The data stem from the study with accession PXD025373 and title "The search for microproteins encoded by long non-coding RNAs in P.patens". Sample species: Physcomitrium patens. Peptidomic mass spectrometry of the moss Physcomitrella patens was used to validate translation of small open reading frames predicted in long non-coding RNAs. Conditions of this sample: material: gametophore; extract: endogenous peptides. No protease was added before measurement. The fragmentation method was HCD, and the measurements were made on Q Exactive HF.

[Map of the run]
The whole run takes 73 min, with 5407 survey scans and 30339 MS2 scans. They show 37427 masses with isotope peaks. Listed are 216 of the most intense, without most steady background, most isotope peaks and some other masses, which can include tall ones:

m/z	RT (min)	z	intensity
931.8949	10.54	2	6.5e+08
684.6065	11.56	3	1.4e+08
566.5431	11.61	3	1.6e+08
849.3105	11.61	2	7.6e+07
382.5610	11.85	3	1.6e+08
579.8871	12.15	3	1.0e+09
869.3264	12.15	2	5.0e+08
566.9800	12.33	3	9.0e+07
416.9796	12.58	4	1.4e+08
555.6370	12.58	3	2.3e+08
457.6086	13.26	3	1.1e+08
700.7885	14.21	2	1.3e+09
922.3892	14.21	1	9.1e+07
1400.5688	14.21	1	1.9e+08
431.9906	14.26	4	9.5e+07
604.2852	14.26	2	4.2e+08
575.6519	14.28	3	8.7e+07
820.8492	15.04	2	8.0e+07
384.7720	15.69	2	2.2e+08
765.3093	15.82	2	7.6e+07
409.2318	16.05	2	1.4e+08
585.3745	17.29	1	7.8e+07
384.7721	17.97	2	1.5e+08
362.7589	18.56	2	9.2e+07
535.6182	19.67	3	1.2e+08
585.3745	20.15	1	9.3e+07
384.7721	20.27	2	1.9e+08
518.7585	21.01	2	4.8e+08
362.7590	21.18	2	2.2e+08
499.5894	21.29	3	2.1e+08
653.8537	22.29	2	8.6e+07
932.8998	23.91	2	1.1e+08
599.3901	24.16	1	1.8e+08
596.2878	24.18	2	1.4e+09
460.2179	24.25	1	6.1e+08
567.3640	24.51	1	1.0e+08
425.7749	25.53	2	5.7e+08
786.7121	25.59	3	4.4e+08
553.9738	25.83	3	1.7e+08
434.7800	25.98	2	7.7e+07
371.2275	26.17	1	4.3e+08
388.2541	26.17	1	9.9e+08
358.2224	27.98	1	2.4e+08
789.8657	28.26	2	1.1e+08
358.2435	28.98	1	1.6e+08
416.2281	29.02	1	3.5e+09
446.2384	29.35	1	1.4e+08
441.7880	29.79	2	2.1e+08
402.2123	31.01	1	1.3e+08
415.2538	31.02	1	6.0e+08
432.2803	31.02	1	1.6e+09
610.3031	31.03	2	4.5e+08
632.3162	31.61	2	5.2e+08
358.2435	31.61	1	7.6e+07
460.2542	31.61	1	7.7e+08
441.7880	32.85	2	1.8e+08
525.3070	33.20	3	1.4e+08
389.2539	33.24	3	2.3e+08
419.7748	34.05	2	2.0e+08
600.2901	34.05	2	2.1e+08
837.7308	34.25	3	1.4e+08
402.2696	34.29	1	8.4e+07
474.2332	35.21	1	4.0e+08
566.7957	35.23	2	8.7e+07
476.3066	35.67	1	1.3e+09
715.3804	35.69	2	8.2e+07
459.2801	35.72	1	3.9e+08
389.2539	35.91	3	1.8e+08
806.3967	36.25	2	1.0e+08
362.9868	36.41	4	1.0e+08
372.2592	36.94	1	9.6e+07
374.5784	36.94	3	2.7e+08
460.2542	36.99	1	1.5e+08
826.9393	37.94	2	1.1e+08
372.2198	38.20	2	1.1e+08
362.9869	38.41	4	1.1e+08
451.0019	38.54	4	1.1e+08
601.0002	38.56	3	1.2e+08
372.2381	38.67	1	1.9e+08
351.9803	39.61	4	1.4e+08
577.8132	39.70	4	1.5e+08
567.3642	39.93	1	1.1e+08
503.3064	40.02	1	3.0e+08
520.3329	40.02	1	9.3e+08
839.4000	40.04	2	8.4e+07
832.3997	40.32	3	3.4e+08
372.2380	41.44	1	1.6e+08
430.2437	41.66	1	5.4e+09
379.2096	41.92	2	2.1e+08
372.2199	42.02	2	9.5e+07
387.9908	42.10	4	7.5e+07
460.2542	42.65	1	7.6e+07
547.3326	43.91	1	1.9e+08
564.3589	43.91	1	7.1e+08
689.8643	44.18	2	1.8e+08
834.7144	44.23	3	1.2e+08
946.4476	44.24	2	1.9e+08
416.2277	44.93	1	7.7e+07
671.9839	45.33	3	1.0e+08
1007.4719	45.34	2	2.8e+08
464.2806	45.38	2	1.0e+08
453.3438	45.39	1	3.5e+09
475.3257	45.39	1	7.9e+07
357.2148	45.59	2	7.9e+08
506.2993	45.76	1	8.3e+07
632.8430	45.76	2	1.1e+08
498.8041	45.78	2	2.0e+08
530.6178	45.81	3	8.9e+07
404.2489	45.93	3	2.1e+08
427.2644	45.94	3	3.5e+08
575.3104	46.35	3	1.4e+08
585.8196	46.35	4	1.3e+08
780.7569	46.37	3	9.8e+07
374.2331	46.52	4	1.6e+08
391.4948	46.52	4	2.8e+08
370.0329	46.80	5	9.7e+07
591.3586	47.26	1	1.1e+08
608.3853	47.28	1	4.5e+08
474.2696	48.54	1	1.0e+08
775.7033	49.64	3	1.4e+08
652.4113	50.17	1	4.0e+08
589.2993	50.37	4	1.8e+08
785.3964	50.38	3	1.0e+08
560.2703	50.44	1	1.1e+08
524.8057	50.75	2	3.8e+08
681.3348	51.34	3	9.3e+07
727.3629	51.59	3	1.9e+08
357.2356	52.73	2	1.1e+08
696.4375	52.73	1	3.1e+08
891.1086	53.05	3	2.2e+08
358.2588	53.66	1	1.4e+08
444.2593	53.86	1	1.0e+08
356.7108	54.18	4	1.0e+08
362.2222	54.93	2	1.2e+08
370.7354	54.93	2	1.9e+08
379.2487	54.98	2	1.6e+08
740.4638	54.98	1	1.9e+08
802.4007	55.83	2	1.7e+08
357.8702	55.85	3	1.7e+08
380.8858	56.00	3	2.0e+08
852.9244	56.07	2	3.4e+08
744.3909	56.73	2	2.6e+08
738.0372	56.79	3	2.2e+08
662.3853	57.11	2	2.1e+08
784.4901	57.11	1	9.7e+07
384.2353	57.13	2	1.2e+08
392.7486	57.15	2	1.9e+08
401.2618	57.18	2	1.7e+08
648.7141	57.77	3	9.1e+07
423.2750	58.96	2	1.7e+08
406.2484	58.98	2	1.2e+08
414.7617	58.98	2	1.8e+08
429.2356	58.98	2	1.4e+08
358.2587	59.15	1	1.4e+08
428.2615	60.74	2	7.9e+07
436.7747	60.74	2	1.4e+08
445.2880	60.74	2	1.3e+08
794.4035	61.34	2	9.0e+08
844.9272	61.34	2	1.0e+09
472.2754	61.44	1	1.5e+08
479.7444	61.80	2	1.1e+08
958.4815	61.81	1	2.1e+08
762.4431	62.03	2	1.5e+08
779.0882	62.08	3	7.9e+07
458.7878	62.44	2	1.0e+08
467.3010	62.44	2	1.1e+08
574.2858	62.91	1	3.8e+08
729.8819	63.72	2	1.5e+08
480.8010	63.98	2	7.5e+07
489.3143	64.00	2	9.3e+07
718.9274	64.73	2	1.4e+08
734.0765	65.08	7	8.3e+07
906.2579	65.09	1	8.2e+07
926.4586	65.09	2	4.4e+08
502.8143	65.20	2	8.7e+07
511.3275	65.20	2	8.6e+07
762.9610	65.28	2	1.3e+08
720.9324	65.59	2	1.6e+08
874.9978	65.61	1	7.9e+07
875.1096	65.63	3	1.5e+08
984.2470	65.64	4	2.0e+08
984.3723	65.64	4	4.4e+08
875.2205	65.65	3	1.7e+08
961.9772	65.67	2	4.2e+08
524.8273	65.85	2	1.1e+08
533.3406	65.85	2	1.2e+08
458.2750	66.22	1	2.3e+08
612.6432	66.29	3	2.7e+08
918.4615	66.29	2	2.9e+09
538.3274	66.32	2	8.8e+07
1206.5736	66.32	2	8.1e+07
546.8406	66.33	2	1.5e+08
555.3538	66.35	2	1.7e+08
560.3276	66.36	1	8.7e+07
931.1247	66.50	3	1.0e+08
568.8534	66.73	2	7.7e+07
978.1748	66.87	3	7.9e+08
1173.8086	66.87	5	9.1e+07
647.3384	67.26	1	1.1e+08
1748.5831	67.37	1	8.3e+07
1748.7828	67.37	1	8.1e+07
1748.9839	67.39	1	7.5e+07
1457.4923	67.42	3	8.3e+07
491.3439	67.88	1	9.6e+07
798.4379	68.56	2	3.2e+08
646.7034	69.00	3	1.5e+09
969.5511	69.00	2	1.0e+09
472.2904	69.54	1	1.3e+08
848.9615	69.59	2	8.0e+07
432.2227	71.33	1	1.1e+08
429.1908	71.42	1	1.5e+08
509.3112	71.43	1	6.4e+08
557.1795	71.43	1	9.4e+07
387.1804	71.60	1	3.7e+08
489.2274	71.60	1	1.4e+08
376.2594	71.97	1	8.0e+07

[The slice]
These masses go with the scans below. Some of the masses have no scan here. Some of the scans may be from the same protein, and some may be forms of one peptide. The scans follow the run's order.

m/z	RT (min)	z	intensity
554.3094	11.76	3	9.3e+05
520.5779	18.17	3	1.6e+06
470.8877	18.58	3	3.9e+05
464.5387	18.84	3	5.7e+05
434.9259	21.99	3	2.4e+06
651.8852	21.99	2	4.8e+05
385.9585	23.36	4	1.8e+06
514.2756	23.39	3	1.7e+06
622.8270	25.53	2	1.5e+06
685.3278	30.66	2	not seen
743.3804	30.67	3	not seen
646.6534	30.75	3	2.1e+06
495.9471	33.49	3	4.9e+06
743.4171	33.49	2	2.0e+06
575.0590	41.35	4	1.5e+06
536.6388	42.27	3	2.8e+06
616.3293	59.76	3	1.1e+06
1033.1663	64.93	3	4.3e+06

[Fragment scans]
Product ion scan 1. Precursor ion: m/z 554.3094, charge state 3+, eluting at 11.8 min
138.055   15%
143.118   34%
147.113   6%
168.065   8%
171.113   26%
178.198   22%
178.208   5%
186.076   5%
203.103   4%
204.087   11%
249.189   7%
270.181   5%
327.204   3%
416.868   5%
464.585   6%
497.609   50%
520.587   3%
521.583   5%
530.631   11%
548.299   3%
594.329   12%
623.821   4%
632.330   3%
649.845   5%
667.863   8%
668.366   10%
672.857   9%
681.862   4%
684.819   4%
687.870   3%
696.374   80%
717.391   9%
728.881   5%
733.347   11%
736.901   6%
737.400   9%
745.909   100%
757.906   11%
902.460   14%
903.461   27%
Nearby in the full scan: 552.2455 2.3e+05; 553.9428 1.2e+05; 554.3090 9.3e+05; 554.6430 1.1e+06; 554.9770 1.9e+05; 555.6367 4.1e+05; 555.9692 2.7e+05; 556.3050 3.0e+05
Ions assigned: 147.113: y1, 594.329: y11^2, 667.863: y12^2, 696.374: y13^2, 464.585: y13^3, 745.909: y14^2, 497.609: y14^3, 530.631: y15^3, 171.113: b2, 270.181: b3, 327.204: b4, 757.906: b15^2, 736.901: y14-H2O^2, 737.400: y14-NH3^2, 143.118: a2, 668.366: y12^2 isotope
First choice: AVVGFGKKRGPNSSEK, probability 90%
From: 40S ribosomal protein S30 (LOC112293984, A0A7I4BVY5)

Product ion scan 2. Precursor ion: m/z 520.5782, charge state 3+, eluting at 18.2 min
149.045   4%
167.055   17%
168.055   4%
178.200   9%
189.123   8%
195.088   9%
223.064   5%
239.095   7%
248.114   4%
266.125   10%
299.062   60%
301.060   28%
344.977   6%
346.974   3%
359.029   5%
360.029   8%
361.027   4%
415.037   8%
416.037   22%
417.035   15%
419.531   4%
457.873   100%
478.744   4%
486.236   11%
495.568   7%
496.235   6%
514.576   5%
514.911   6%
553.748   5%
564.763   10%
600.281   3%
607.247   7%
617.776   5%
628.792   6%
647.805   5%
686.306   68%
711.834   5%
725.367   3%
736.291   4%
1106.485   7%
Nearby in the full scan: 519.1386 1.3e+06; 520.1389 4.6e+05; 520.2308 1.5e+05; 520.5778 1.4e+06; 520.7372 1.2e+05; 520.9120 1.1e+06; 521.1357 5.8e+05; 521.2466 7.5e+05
Ions assigned: 189.123: y2, 725.367: y7, 647.805: y12^2, 711.834: y14^2, 195.088: b2, 266.125: b3, 607.247: b6, 736.291: b7, 496.235: b9^2, 564.763: b10^2, 600.281: b11^2, 628.792: b12^2, 686.306: b13^2, 248.114: b3-H2O, 514.576: prec-H2O^3, 514.911: prec-H2O^3 isotope
First choice: HGAPEDEVRHAGDLG, probability 99%
From: Superoxide dismutase [Cu-Zn] (PHYPA_025282, A0A2K1IVN7)

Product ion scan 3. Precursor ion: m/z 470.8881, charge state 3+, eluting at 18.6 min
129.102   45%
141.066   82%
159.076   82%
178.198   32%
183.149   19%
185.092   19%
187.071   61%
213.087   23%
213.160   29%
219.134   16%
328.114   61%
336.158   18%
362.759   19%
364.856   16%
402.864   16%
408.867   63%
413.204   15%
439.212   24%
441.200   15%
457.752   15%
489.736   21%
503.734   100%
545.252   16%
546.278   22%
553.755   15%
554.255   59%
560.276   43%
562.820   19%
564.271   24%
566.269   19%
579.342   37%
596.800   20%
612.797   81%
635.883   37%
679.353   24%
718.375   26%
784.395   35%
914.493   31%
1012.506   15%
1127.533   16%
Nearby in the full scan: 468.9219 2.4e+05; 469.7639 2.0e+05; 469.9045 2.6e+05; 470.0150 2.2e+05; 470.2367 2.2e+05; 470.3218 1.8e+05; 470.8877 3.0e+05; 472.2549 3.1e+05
Ions assigned: 219.134: y2, 784.395: y8, 1012.506: y10, 1127.533: y11, 564.271: y11^2, 612.797: y12^2, 408.867: y12^3, 187.071: b2, 159.076: a2, 328.114: int(DPD), 441.200: int(PDDL)
First choice: ADPDDLGKGGHELS, probability 90%
From: Superoxide dismutase [Cu-Zn] (PHYPA_025282, A0A2K1IVN7)

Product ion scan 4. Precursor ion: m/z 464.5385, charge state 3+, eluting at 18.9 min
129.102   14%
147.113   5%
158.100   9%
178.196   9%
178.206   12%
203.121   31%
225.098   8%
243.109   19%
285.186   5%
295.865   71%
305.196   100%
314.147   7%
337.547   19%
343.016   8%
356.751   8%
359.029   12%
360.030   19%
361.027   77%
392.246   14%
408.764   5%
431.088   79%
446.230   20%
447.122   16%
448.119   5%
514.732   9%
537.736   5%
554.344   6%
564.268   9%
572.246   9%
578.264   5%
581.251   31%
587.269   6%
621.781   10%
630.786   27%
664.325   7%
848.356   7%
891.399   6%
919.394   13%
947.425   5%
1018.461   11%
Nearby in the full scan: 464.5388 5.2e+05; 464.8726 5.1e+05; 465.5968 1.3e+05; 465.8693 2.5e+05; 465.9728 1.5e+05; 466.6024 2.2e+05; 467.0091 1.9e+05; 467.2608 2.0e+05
Ions assigned: 243.109: y2, 314.147: y3, 581.251: y9^2, 630.786: y10^2, 225.098: y2-H2O, 572.246: y9-H2O^2, 621.781: y10-H2O^2, 203.121: a2
First choice: MVYREMMHAHS, probability 90%
From: WH1 domain-containing protein (LOC112283818, A0A2K1KG15)

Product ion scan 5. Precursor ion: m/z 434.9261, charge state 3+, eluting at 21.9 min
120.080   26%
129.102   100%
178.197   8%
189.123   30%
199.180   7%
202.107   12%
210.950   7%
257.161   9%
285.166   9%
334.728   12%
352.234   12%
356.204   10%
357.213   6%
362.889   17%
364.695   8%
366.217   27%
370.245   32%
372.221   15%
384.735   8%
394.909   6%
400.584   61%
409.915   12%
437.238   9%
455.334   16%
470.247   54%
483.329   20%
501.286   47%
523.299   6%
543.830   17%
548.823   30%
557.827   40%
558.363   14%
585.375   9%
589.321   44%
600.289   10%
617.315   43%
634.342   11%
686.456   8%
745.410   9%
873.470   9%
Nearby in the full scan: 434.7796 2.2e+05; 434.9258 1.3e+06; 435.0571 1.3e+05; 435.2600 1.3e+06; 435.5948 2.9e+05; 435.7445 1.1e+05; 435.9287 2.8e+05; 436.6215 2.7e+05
Ions assigned: 189.123: y2, 558.363: y6, 686.456: y7, 285.166: b2, 356.204: b3, 470.247: b4, 617.315: b5, 745.410: b6, 873.470: b8, 437.238: b8^2, 501.286: b9^2, 557.827: b10^2, 600.289: b5-NH3, 364.695: b6-NH3^2, 548.823: b10-H2O^2, 589.321: a5, 257.161: int(KGA), 370.245: int(GAKL), 120.080: immonium F
First choice: RQANFKGAKLLG, probability 99%
From: Pentapeptide repeat-containing protein (LOC112288217, A0A2K1JU91)

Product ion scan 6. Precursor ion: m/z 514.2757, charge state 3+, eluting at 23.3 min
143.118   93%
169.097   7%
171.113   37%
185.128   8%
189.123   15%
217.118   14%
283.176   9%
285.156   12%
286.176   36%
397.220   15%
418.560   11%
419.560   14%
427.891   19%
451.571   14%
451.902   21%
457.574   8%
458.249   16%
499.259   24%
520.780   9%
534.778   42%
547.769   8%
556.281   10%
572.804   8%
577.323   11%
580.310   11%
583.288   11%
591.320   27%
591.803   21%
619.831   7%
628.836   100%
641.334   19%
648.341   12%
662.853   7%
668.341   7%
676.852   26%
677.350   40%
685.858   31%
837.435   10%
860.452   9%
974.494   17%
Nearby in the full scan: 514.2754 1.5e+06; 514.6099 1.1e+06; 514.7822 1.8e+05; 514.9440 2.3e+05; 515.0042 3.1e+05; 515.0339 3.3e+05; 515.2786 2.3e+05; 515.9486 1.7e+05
Ions assigned: 189.123: y2, 397.220: y4, 837.435: y8, 974.494: y9, 580.310: y11^2, 628.836: y12^2, 419.560: y12^3, 685.858: y13^2, 457.574: y13^3, 171.113: b2, 285.156: b3, 572.804: b11^2, 641.334: b12^2, 676.852: b13^2, 677.350: y13-NH3^2, 668.341: b13-NH3^2, 143.118: a2, 185.128: int(AL), 283.176: int(PGK)
First choice: GLNPGKHGFHVHALG, probability 99%
From: Superoxide dismutase [Cu-Zn] (PHYPA_025282, A0A2K1IVN7)

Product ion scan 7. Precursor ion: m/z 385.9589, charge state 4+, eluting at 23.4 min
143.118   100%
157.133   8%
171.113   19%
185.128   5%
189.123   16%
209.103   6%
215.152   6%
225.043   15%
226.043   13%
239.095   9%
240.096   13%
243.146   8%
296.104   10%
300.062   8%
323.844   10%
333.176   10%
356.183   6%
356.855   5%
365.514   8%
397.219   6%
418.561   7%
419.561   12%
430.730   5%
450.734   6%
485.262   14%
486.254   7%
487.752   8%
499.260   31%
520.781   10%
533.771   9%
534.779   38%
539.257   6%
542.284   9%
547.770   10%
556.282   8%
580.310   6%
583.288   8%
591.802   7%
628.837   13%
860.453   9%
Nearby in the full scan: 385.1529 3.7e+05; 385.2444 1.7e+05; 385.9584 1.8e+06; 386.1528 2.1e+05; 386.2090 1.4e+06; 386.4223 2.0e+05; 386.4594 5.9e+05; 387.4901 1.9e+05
Same neutral mass as scan 6, at another charge and at about the same time. The peaks in common include that scan's b2, y2, y4, y11^2, y12^2 and y12^3.
Ions assigned: 189.123: y2, 397.219: y4, 487.752: y9^2, 580.310: y11^2, 628.837: y12^2, 419.561: y12^3, 171.113: b2, 143.118: a2
First choice: GLNPGKHGFHVHALG, probability 90%
From: Superoxide dismutase [Cu-Zn] (PHYPA_025282, A0A2K1IVN7)

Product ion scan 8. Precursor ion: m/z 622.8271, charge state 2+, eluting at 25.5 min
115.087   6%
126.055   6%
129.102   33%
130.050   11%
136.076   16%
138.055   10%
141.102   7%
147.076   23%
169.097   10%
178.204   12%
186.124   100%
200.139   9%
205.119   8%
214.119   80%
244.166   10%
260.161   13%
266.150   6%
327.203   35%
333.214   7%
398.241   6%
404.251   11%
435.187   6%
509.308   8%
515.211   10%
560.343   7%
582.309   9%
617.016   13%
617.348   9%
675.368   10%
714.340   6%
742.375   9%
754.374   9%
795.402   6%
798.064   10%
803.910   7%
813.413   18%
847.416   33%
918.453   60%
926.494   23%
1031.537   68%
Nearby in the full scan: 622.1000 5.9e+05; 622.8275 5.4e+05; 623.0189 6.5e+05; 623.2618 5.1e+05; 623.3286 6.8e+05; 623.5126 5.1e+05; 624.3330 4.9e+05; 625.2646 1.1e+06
Ions assigned: 205.119: y2, 333.214: y3, 404.251: y4, 560.343: y6, 675.368: y7, 847.416: y9, 918.453: y10, 1031.537: y11, 214.119: b2, 327.203: b3, 398.241: b4, 186.124: a2, 200.139: int(AK)
First choice: NVIAGDDGVAKVS, probability 99%
From: Superoxide dismutase [Cu-Zn] (PHYPA_025282, A0A2K1IVN7)

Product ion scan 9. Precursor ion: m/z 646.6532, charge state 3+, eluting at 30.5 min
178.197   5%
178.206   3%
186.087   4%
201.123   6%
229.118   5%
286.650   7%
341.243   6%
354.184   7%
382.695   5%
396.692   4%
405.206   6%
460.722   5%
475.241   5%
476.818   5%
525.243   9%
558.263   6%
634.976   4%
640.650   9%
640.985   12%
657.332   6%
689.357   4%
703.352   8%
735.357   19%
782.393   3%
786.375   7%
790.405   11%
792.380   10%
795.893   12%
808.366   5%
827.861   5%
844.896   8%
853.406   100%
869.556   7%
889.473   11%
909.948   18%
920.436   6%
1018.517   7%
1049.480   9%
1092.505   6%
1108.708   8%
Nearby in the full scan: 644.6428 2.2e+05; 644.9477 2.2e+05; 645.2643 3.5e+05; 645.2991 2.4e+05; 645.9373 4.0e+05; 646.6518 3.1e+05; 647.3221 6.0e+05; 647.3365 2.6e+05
Ions assigned: 689.357: y6, 790.405: y7, 889.473: y8, 1018.517: y9, 475.241: b5, 286.650: b6^2, 735.357: b7, 792.380: b8, 396.692: b8^2, 920.436: b9, 460.722: b9^2, 1049.480: b10, 525.243: b10^2, 703.352: b13^2, 795.893: b15^2, 853.406: b16^2, 909.948: b17^2, 229.118: b5-H2O^2, 844.896: b16-NH3^2, 640.650: prec-H2O^3, 186.087: int(GQ), 201.123: int(VT), 640.985: prec-H2O^3 isotope
First choice: FRGGGPYGQEVTRGQDLT, probability 99%
From: Pentapeptide repeat-containing protein (LOC112288217, A0A2K1JU91)

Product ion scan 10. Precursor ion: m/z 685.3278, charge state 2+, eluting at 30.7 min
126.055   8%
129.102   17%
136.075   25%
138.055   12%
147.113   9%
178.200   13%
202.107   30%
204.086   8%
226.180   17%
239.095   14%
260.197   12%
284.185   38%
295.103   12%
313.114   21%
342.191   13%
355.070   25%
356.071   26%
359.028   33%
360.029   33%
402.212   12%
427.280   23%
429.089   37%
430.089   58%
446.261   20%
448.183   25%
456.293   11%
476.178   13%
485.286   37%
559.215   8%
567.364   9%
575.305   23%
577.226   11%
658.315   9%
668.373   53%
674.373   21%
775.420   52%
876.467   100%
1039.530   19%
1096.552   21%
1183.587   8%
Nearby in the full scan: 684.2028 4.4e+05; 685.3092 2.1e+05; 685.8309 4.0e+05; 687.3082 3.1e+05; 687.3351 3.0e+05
Ions assigned: 147.113: y1, 260.197: y2, 446.261: y4, 575.305: y5, 674.373: y6, 775.420: y7, 876.467: y8, 1039.530: y9, 1096.552: y10, 1183.587: y11, 129.102: y1-H2O, 313.114: b4-H2O, 476.178: b5-H2O, 577.226: b6-H2O, 136.075: immonium Y
First choice: EGSGYTTVEGEIK, probability 99%
From: Superoxide dismutase [Cu-Zn] (PHYPA_025282, A0A2K1IVN7)

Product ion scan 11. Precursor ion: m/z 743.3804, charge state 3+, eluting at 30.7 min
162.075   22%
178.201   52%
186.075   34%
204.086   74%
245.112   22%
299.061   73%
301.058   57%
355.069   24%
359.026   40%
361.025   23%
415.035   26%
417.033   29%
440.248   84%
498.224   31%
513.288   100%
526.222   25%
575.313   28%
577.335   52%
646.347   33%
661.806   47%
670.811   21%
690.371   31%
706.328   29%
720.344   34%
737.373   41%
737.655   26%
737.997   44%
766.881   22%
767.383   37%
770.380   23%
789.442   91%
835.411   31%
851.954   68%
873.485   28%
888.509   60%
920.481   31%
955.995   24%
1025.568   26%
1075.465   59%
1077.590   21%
Ions assigned: 690.371: y6, 789.442: y7, 888.509: y8, 1025.568: y9, 513.288: y9^2, 577.335: y10^2, 851.954: y15^2, 920.481: y16^2, 955.995: y17^2, 526.222: b5, 1075.465: b10, 670.811: b12^2, 720.344: b13^2, 661.806: b12-H2O^2, 498.224: a5, 737.373: prec-H2O^3
First choice: STEAHGTYLDKHVVTDRVLS, probability 90%
From: Acyl carrier protein (LOC112276355, A9SFG1)

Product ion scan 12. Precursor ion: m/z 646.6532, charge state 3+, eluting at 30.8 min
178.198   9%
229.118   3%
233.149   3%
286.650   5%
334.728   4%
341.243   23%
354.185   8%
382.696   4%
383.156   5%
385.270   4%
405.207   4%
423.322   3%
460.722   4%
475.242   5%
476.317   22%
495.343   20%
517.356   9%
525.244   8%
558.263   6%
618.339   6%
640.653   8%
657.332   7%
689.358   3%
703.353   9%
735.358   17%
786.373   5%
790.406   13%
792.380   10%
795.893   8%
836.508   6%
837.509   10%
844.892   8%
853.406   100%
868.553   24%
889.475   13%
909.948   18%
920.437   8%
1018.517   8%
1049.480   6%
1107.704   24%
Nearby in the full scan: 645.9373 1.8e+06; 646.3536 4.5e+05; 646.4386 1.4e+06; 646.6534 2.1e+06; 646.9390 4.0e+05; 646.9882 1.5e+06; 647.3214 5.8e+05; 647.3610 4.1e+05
Same precursor as scan 9 and at about the same time. Recurring here: scan 9's b13^2, b15^2, b16^2, b17^2, y6, y7, y8 and y9.
Ions assigned: 233.149: y2, 689.358: y6, 790.406: y7, 889.475: y8, 1018.517: y9, 475.242: b5, 286.650: b6^2, 735.358: b7, 792.380: b8, 920.437: b9, 460.722: b9^2, 1049.480: b10, 525.244: b10^2, 703.353: b13^2, 795.893: b15^2, 853.406: b16^2, 909.948: b17^2, 229.118: b5-H2O^2, 844.892: b16-NH3^2, 640.653: prec-H2O^3
First choice: FRGGGPYGQEVTRGQDLT, probability 99%
From: Pentapeptide repeat-containing protein (LOC112288217, A0A2K1JU91)

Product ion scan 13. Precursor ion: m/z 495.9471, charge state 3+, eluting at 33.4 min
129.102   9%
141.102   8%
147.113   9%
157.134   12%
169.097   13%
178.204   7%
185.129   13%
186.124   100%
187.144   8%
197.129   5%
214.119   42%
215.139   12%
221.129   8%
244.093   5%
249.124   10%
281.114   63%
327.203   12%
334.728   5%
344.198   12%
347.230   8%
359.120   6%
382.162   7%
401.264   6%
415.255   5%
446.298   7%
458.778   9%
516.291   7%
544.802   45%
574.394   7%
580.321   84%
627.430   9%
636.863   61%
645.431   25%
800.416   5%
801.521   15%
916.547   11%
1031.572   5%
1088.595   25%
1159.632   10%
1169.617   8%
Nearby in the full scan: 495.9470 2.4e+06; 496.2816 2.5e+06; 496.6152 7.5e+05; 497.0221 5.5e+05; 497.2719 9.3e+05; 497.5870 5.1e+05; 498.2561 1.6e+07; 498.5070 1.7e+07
Compared with scan 8, this peptide measures about 241.18 Da heavier. The peaks in common include that scan's b2 and b3. Shifted by that mass: scan 8's y2 to 446.298 (y4 here), y3 to 574.394 (y5 here), y4 to 645.431 (y6 here), y6 to 801.521 (y8 here), y7 to 916.547 (y9 here).
Ions assigned: 147.113: y1, 347.230: y3, 446.298: y4, 574.394: y5, 645.431: y6, 801.521: y8, 401.264: y8^2, 916.547: y9, 458.778: y9^2, 1031.572: y10, 516.291: y10^2, 1088.595: y11, 544.802: y11^2, 1159.632: y12, 580.321: y12^2, 636.863: y13^2, 214.119: b2, 327.203: b3, 129.102: y1-H2O, 215.139: y4-NH3^2, 186.124: a2, 157.134: int(IA-CO), 185.129: int(IA), 244.093: int(AGD), 359.120: int(AGDD)
First choice: NVIAGDDGVAKVSLK, probability 99%
From: Superoxide dismutase [Cu-Zn] (PHYPA_025282, A0A2K1IVN7)

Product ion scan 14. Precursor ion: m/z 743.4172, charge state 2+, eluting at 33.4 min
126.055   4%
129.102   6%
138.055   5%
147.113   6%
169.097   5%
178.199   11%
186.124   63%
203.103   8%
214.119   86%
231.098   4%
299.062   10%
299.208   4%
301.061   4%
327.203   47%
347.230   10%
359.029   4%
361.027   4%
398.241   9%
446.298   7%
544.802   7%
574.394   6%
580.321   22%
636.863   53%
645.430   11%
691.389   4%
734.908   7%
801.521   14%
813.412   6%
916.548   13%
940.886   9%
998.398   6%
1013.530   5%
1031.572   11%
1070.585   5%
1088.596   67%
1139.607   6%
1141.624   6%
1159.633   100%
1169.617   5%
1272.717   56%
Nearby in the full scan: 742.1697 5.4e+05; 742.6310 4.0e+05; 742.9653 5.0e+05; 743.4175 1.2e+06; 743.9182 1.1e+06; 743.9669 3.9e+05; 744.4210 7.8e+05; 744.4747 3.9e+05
The same neutral mass as scan 13, at another charge and at about the same time. Recurring here: scan 13's y8, y9, y10, y11, y11^2, y12, y12^2 and y13^2.
Ions assigned: 147.113: y1, 347.230: y3, 446.298: y4, 574.394: y5, 645.430: y6, 801.521: y8, 916.548: y9, 1031.572: y10, 1088.596: y11, 544.802: y11^2, 1159.633: y12, 580.321: y12^2, 1272.717: y13, 636.863: y13^2, 214.119: b2, 327.203: b3, 398.241: b4, 1139.607: b12, 129.102: y1-H2O, 1070.585: y11-H2O, 1141.624: y12-H2O, 186.124: a2, 299.208: a3, 734.908: prec-NH3^2
First choice: NVIAGDDGVAKVSLK, probability 99%
From: Superoxide dismutase [Cu-Zn] (PHYPA_025282, A0A2K1IVN7)

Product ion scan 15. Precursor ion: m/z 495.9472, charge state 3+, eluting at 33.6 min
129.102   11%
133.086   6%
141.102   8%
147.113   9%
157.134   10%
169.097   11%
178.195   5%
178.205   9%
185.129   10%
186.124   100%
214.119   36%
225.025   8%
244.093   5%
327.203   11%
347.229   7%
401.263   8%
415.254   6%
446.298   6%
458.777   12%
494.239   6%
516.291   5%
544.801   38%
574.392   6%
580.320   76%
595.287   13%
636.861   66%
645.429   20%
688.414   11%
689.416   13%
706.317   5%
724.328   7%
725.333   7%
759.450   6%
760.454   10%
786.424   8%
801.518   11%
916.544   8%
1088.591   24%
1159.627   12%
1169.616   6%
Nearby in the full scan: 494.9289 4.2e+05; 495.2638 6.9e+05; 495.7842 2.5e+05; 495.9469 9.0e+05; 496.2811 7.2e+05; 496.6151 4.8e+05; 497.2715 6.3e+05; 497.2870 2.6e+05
The same neutral mass as scan 14, at another charge and at about the same time. The peaks in common include that scan's y6, y8, y9, y11, y11^2, y12, y12^2 and y13^2.
Ions assigned: 147.113: y1, 347.229: y3, 446.298: y4, 574.392: y5, 645.429: y6, 801.518: y8, 401.263: y8^2, 916.544: y9, 458.777: y9^2, 516.291: y10^2, 1088.591: y11, 544.801: y11^2, 1159.627: y12, 580.320: y12^2, 636.861: y13^2, 214.119: b2, 327.203: b3, 129.102: y1-H2O, 724.328: b8-H2O, 186.124: a2, 157.134: int(IA-CO), 185.129: int(IA), 244.093: int(AGD)
First choice: NVIAGDDGVAKVSLK, probability 99%
From: Superoxide dismutase [Cu-Zn] (PHYPA_025282, A0A2K1IVN7)

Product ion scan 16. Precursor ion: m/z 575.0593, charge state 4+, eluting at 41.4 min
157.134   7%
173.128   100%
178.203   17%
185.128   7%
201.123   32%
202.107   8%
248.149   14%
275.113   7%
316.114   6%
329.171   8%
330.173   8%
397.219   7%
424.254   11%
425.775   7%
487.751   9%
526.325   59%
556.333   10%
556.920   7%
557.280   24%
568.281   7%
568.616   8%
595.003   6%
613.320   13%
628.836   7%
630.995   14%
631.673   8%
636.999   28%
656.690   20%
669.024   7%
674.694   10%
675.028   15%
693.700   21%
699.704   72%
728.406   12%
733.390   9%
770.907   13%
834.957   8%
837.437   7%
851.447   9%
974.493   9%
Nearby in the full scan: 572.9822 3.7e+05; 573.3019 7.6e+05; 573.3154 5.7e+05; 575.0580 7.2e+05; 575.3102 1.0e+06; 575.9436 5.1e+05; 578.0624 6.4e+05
Relative to scan 7, the neutral mass is about 756.40 Da heavier. Recurring here: scan 7's y4, y9^2 and y12^2.
Ions assigned: 397.219: y4, 837.437: y8, 974.493: y9, 487.751: y9^2, 628.836: y12^2, 770.907: y15^2, 834.957: y16^2, 656.690: y19^3, 699.704: y20^3, 201.123: b2, 173.128: a2, 157.134: int(AL-CO), 185.128: int(AL), 316.114: int(EGE)
First choice: TVEGEIKGLNPGKHGFHVHALG, probability 90%
From: Superoxide dismutase [Cu-Zn] (PHYPA_025282, A0A2K1IVN7)

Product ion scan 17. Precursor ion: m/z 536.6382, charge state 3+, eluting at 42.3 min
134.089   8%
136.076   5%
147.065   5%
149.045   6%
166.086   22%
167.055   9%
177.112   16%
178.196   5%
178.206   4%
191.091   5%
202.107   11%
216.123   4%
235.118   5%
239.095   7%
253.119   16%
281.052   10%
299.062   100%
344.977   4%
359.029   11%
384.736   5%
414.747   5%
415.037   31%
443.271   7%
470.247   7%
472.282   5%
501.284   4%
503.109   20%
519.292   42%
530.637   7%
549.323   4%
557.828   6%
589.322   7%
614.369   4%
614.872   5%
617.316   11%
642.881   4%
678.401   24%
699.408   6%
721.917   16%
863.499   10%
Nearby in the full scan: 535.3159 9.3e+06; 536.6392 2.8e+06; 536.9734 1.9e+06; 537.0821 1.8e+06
Relative to scan 5, the neutral mass is about 305.14 Da heavier. Shared peaks include scan 5's b4, b5, b9^2 and b10^2. Moved by the same mass: scan 5's y6 to 863.499 (y9 here).
Ions assigned: 166.086: y1, 253.119: y2, 863.499: y9, 470.247: b4, 617.316: b5, 501.284: b9^2, 557.828: b10^2, 614.369: b11^2, 642.881: b12^2, 678.401: b13^2, 721.917: b14^2, 589.322: a5, 530.637: prec-H2O^3, 614.872: b11^2 isotope
First choice: RQANFKGAKLLGASF, probability 99%
From: Pentapeptide repeat-containing protein (LOC112288217, A0A2K1JU91)

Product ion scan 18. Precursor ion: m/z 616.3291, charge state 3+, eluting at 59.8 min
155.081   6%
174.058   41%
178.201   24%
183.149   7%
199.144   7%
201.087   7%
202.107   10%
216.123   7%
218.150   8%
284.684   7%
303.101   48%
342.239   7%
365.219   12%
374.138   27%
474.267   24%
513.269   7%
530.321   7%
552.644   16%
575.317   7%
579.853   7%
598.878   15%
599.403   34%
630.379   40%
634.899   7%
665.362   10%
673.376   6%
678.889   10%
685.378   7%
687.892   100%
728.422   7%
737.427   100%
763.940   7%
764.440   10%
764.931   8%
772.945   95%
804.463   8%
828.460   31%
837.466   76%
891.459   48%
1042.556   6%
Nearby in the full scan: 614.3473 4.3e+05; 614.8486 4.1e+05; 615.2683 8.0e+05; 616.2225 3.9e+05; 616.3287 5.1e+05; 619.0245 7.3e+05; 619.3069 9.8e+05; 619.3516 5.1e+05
Ions assigned: 218.150: y2, 365.219: y3, 804.463: y7, 530.321: y9^2, 579.853: y10^2, 630.379: y11^2, 687.892: y12^2, 737.427: y13^2, 772.945: y14^2, 837.466: y15^2, 174.058: b1, 303.101: b2, 374.138: b3, 678.889: y12-H2O^2, 728.422: y13-H2O^2, 763.940: y14-H2O^2, 828.460: y15-H2O^2, 199.144: int(VV), 201.087: int(EA), 764.440: y14-H2O^2 isotope
First choice: (+42.01)-MEAVDTVVRPVKDFAK, probability 99%
From: Uncharacterized protein (LOC112280074, A9TYT4)

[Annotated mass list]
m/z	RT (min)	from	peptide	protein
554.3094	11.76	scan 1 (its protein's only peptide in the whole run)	AVVGFGKKRGPNSSEK	40S ribosomal protein S30 (A0A7I4BVY5) (rests on one peptide)
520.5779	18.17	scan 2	HGAPEDEVRHAGDLG	Superoxide dismutase [Cu-Zn] (A0A2K1IVN7)
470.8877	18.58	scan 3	ADPDDLGKGGHELS	Superoxide dismutase [Cu-Zn] (A0A2K1IVN7)
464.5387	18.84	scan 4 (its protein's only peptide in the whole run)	MVYREMMHAHS	WH1 domain-containing protein (A0A2K1KG15) (rests on one peptide)
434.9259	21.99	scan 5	RQANFKGAKLLG	Pentapeptide repeat-containing protein (A0A2K1JU91)
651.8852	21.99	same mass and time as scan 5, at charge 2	RQANFKGAKLLG	Pentapeptide repeat-containing protein (A0A2K1JU91)
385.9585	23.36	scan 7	GLNPGKHGFHVHALG	Superoxide dismutase [Cu-Zn] (A0A2K1IVN7)
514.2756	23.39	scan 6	GLNPGKHGFHVHALG	Superoxide dismutase [Cu-Zn] (A0A2K1IVN7)
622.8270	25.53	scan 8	NVIAGDDGVAKVS	Superoxide dismutase [Cu-Zn] (A0A2K1IVN7)
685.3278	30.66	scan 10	EGSGYTTVEGEIK	Superoxide dismutase [Cu-Zn] (A0A2K1IVN7)
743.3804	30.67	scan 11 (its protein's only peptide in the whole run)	STEAHGTYLDKHVVTDRVLS	Acyl carrier protein (A9SFG1) (rests on one peptide)
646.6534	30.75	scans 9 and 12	FRGGGPYGQEVTRGQDLT	Pentapeptide repeat-containing protein (A0A2K1JU91)
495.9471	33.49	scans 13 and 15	NVIAGDDGVAKVSLK	Superoxide dismutase [Cu-Zn] (A0A2K1IVN7)
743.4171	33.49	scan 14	NVIAGDDGVAKVSLK	Superoxide dismutase [Cu-Zn] (A0A2K1IVN7)
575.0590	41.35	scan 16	TVEGEIKGLNPGKHGFHVHALG	Superoxide dismutase [Cu-Zn] (A0A2K1IVN7)
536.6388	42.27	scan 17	RQANFKGAKLLGASF	Pentapeptide repeat-containing protein (A0A2K1JU91)
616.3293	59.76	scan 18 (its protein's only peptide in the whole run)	(+42.01)-MEAVDTVVRPVKDFAK	Uncharacterized protein (A9TYT4) (rests on one peptide)
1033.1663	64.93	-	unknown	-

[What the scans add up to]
- Scans 2, 3, 6, 7, 8, 10, 13, 14, 15 and 16: 7 peptides of Superoxide dismutase [Cu-Zn] (PHYPA_025282, A0A2K1IVN7). These scans cover residues 67-94, 114-143 and 164-177 of its 198 residues.
- Scans 5, 9, 12 and 17: 3 peptides of Pentapeptide repeat-containing protein (LOC112288217, A0A2K1JU91). These scans cover residues 109-126 and 146-160 of its 251 residues.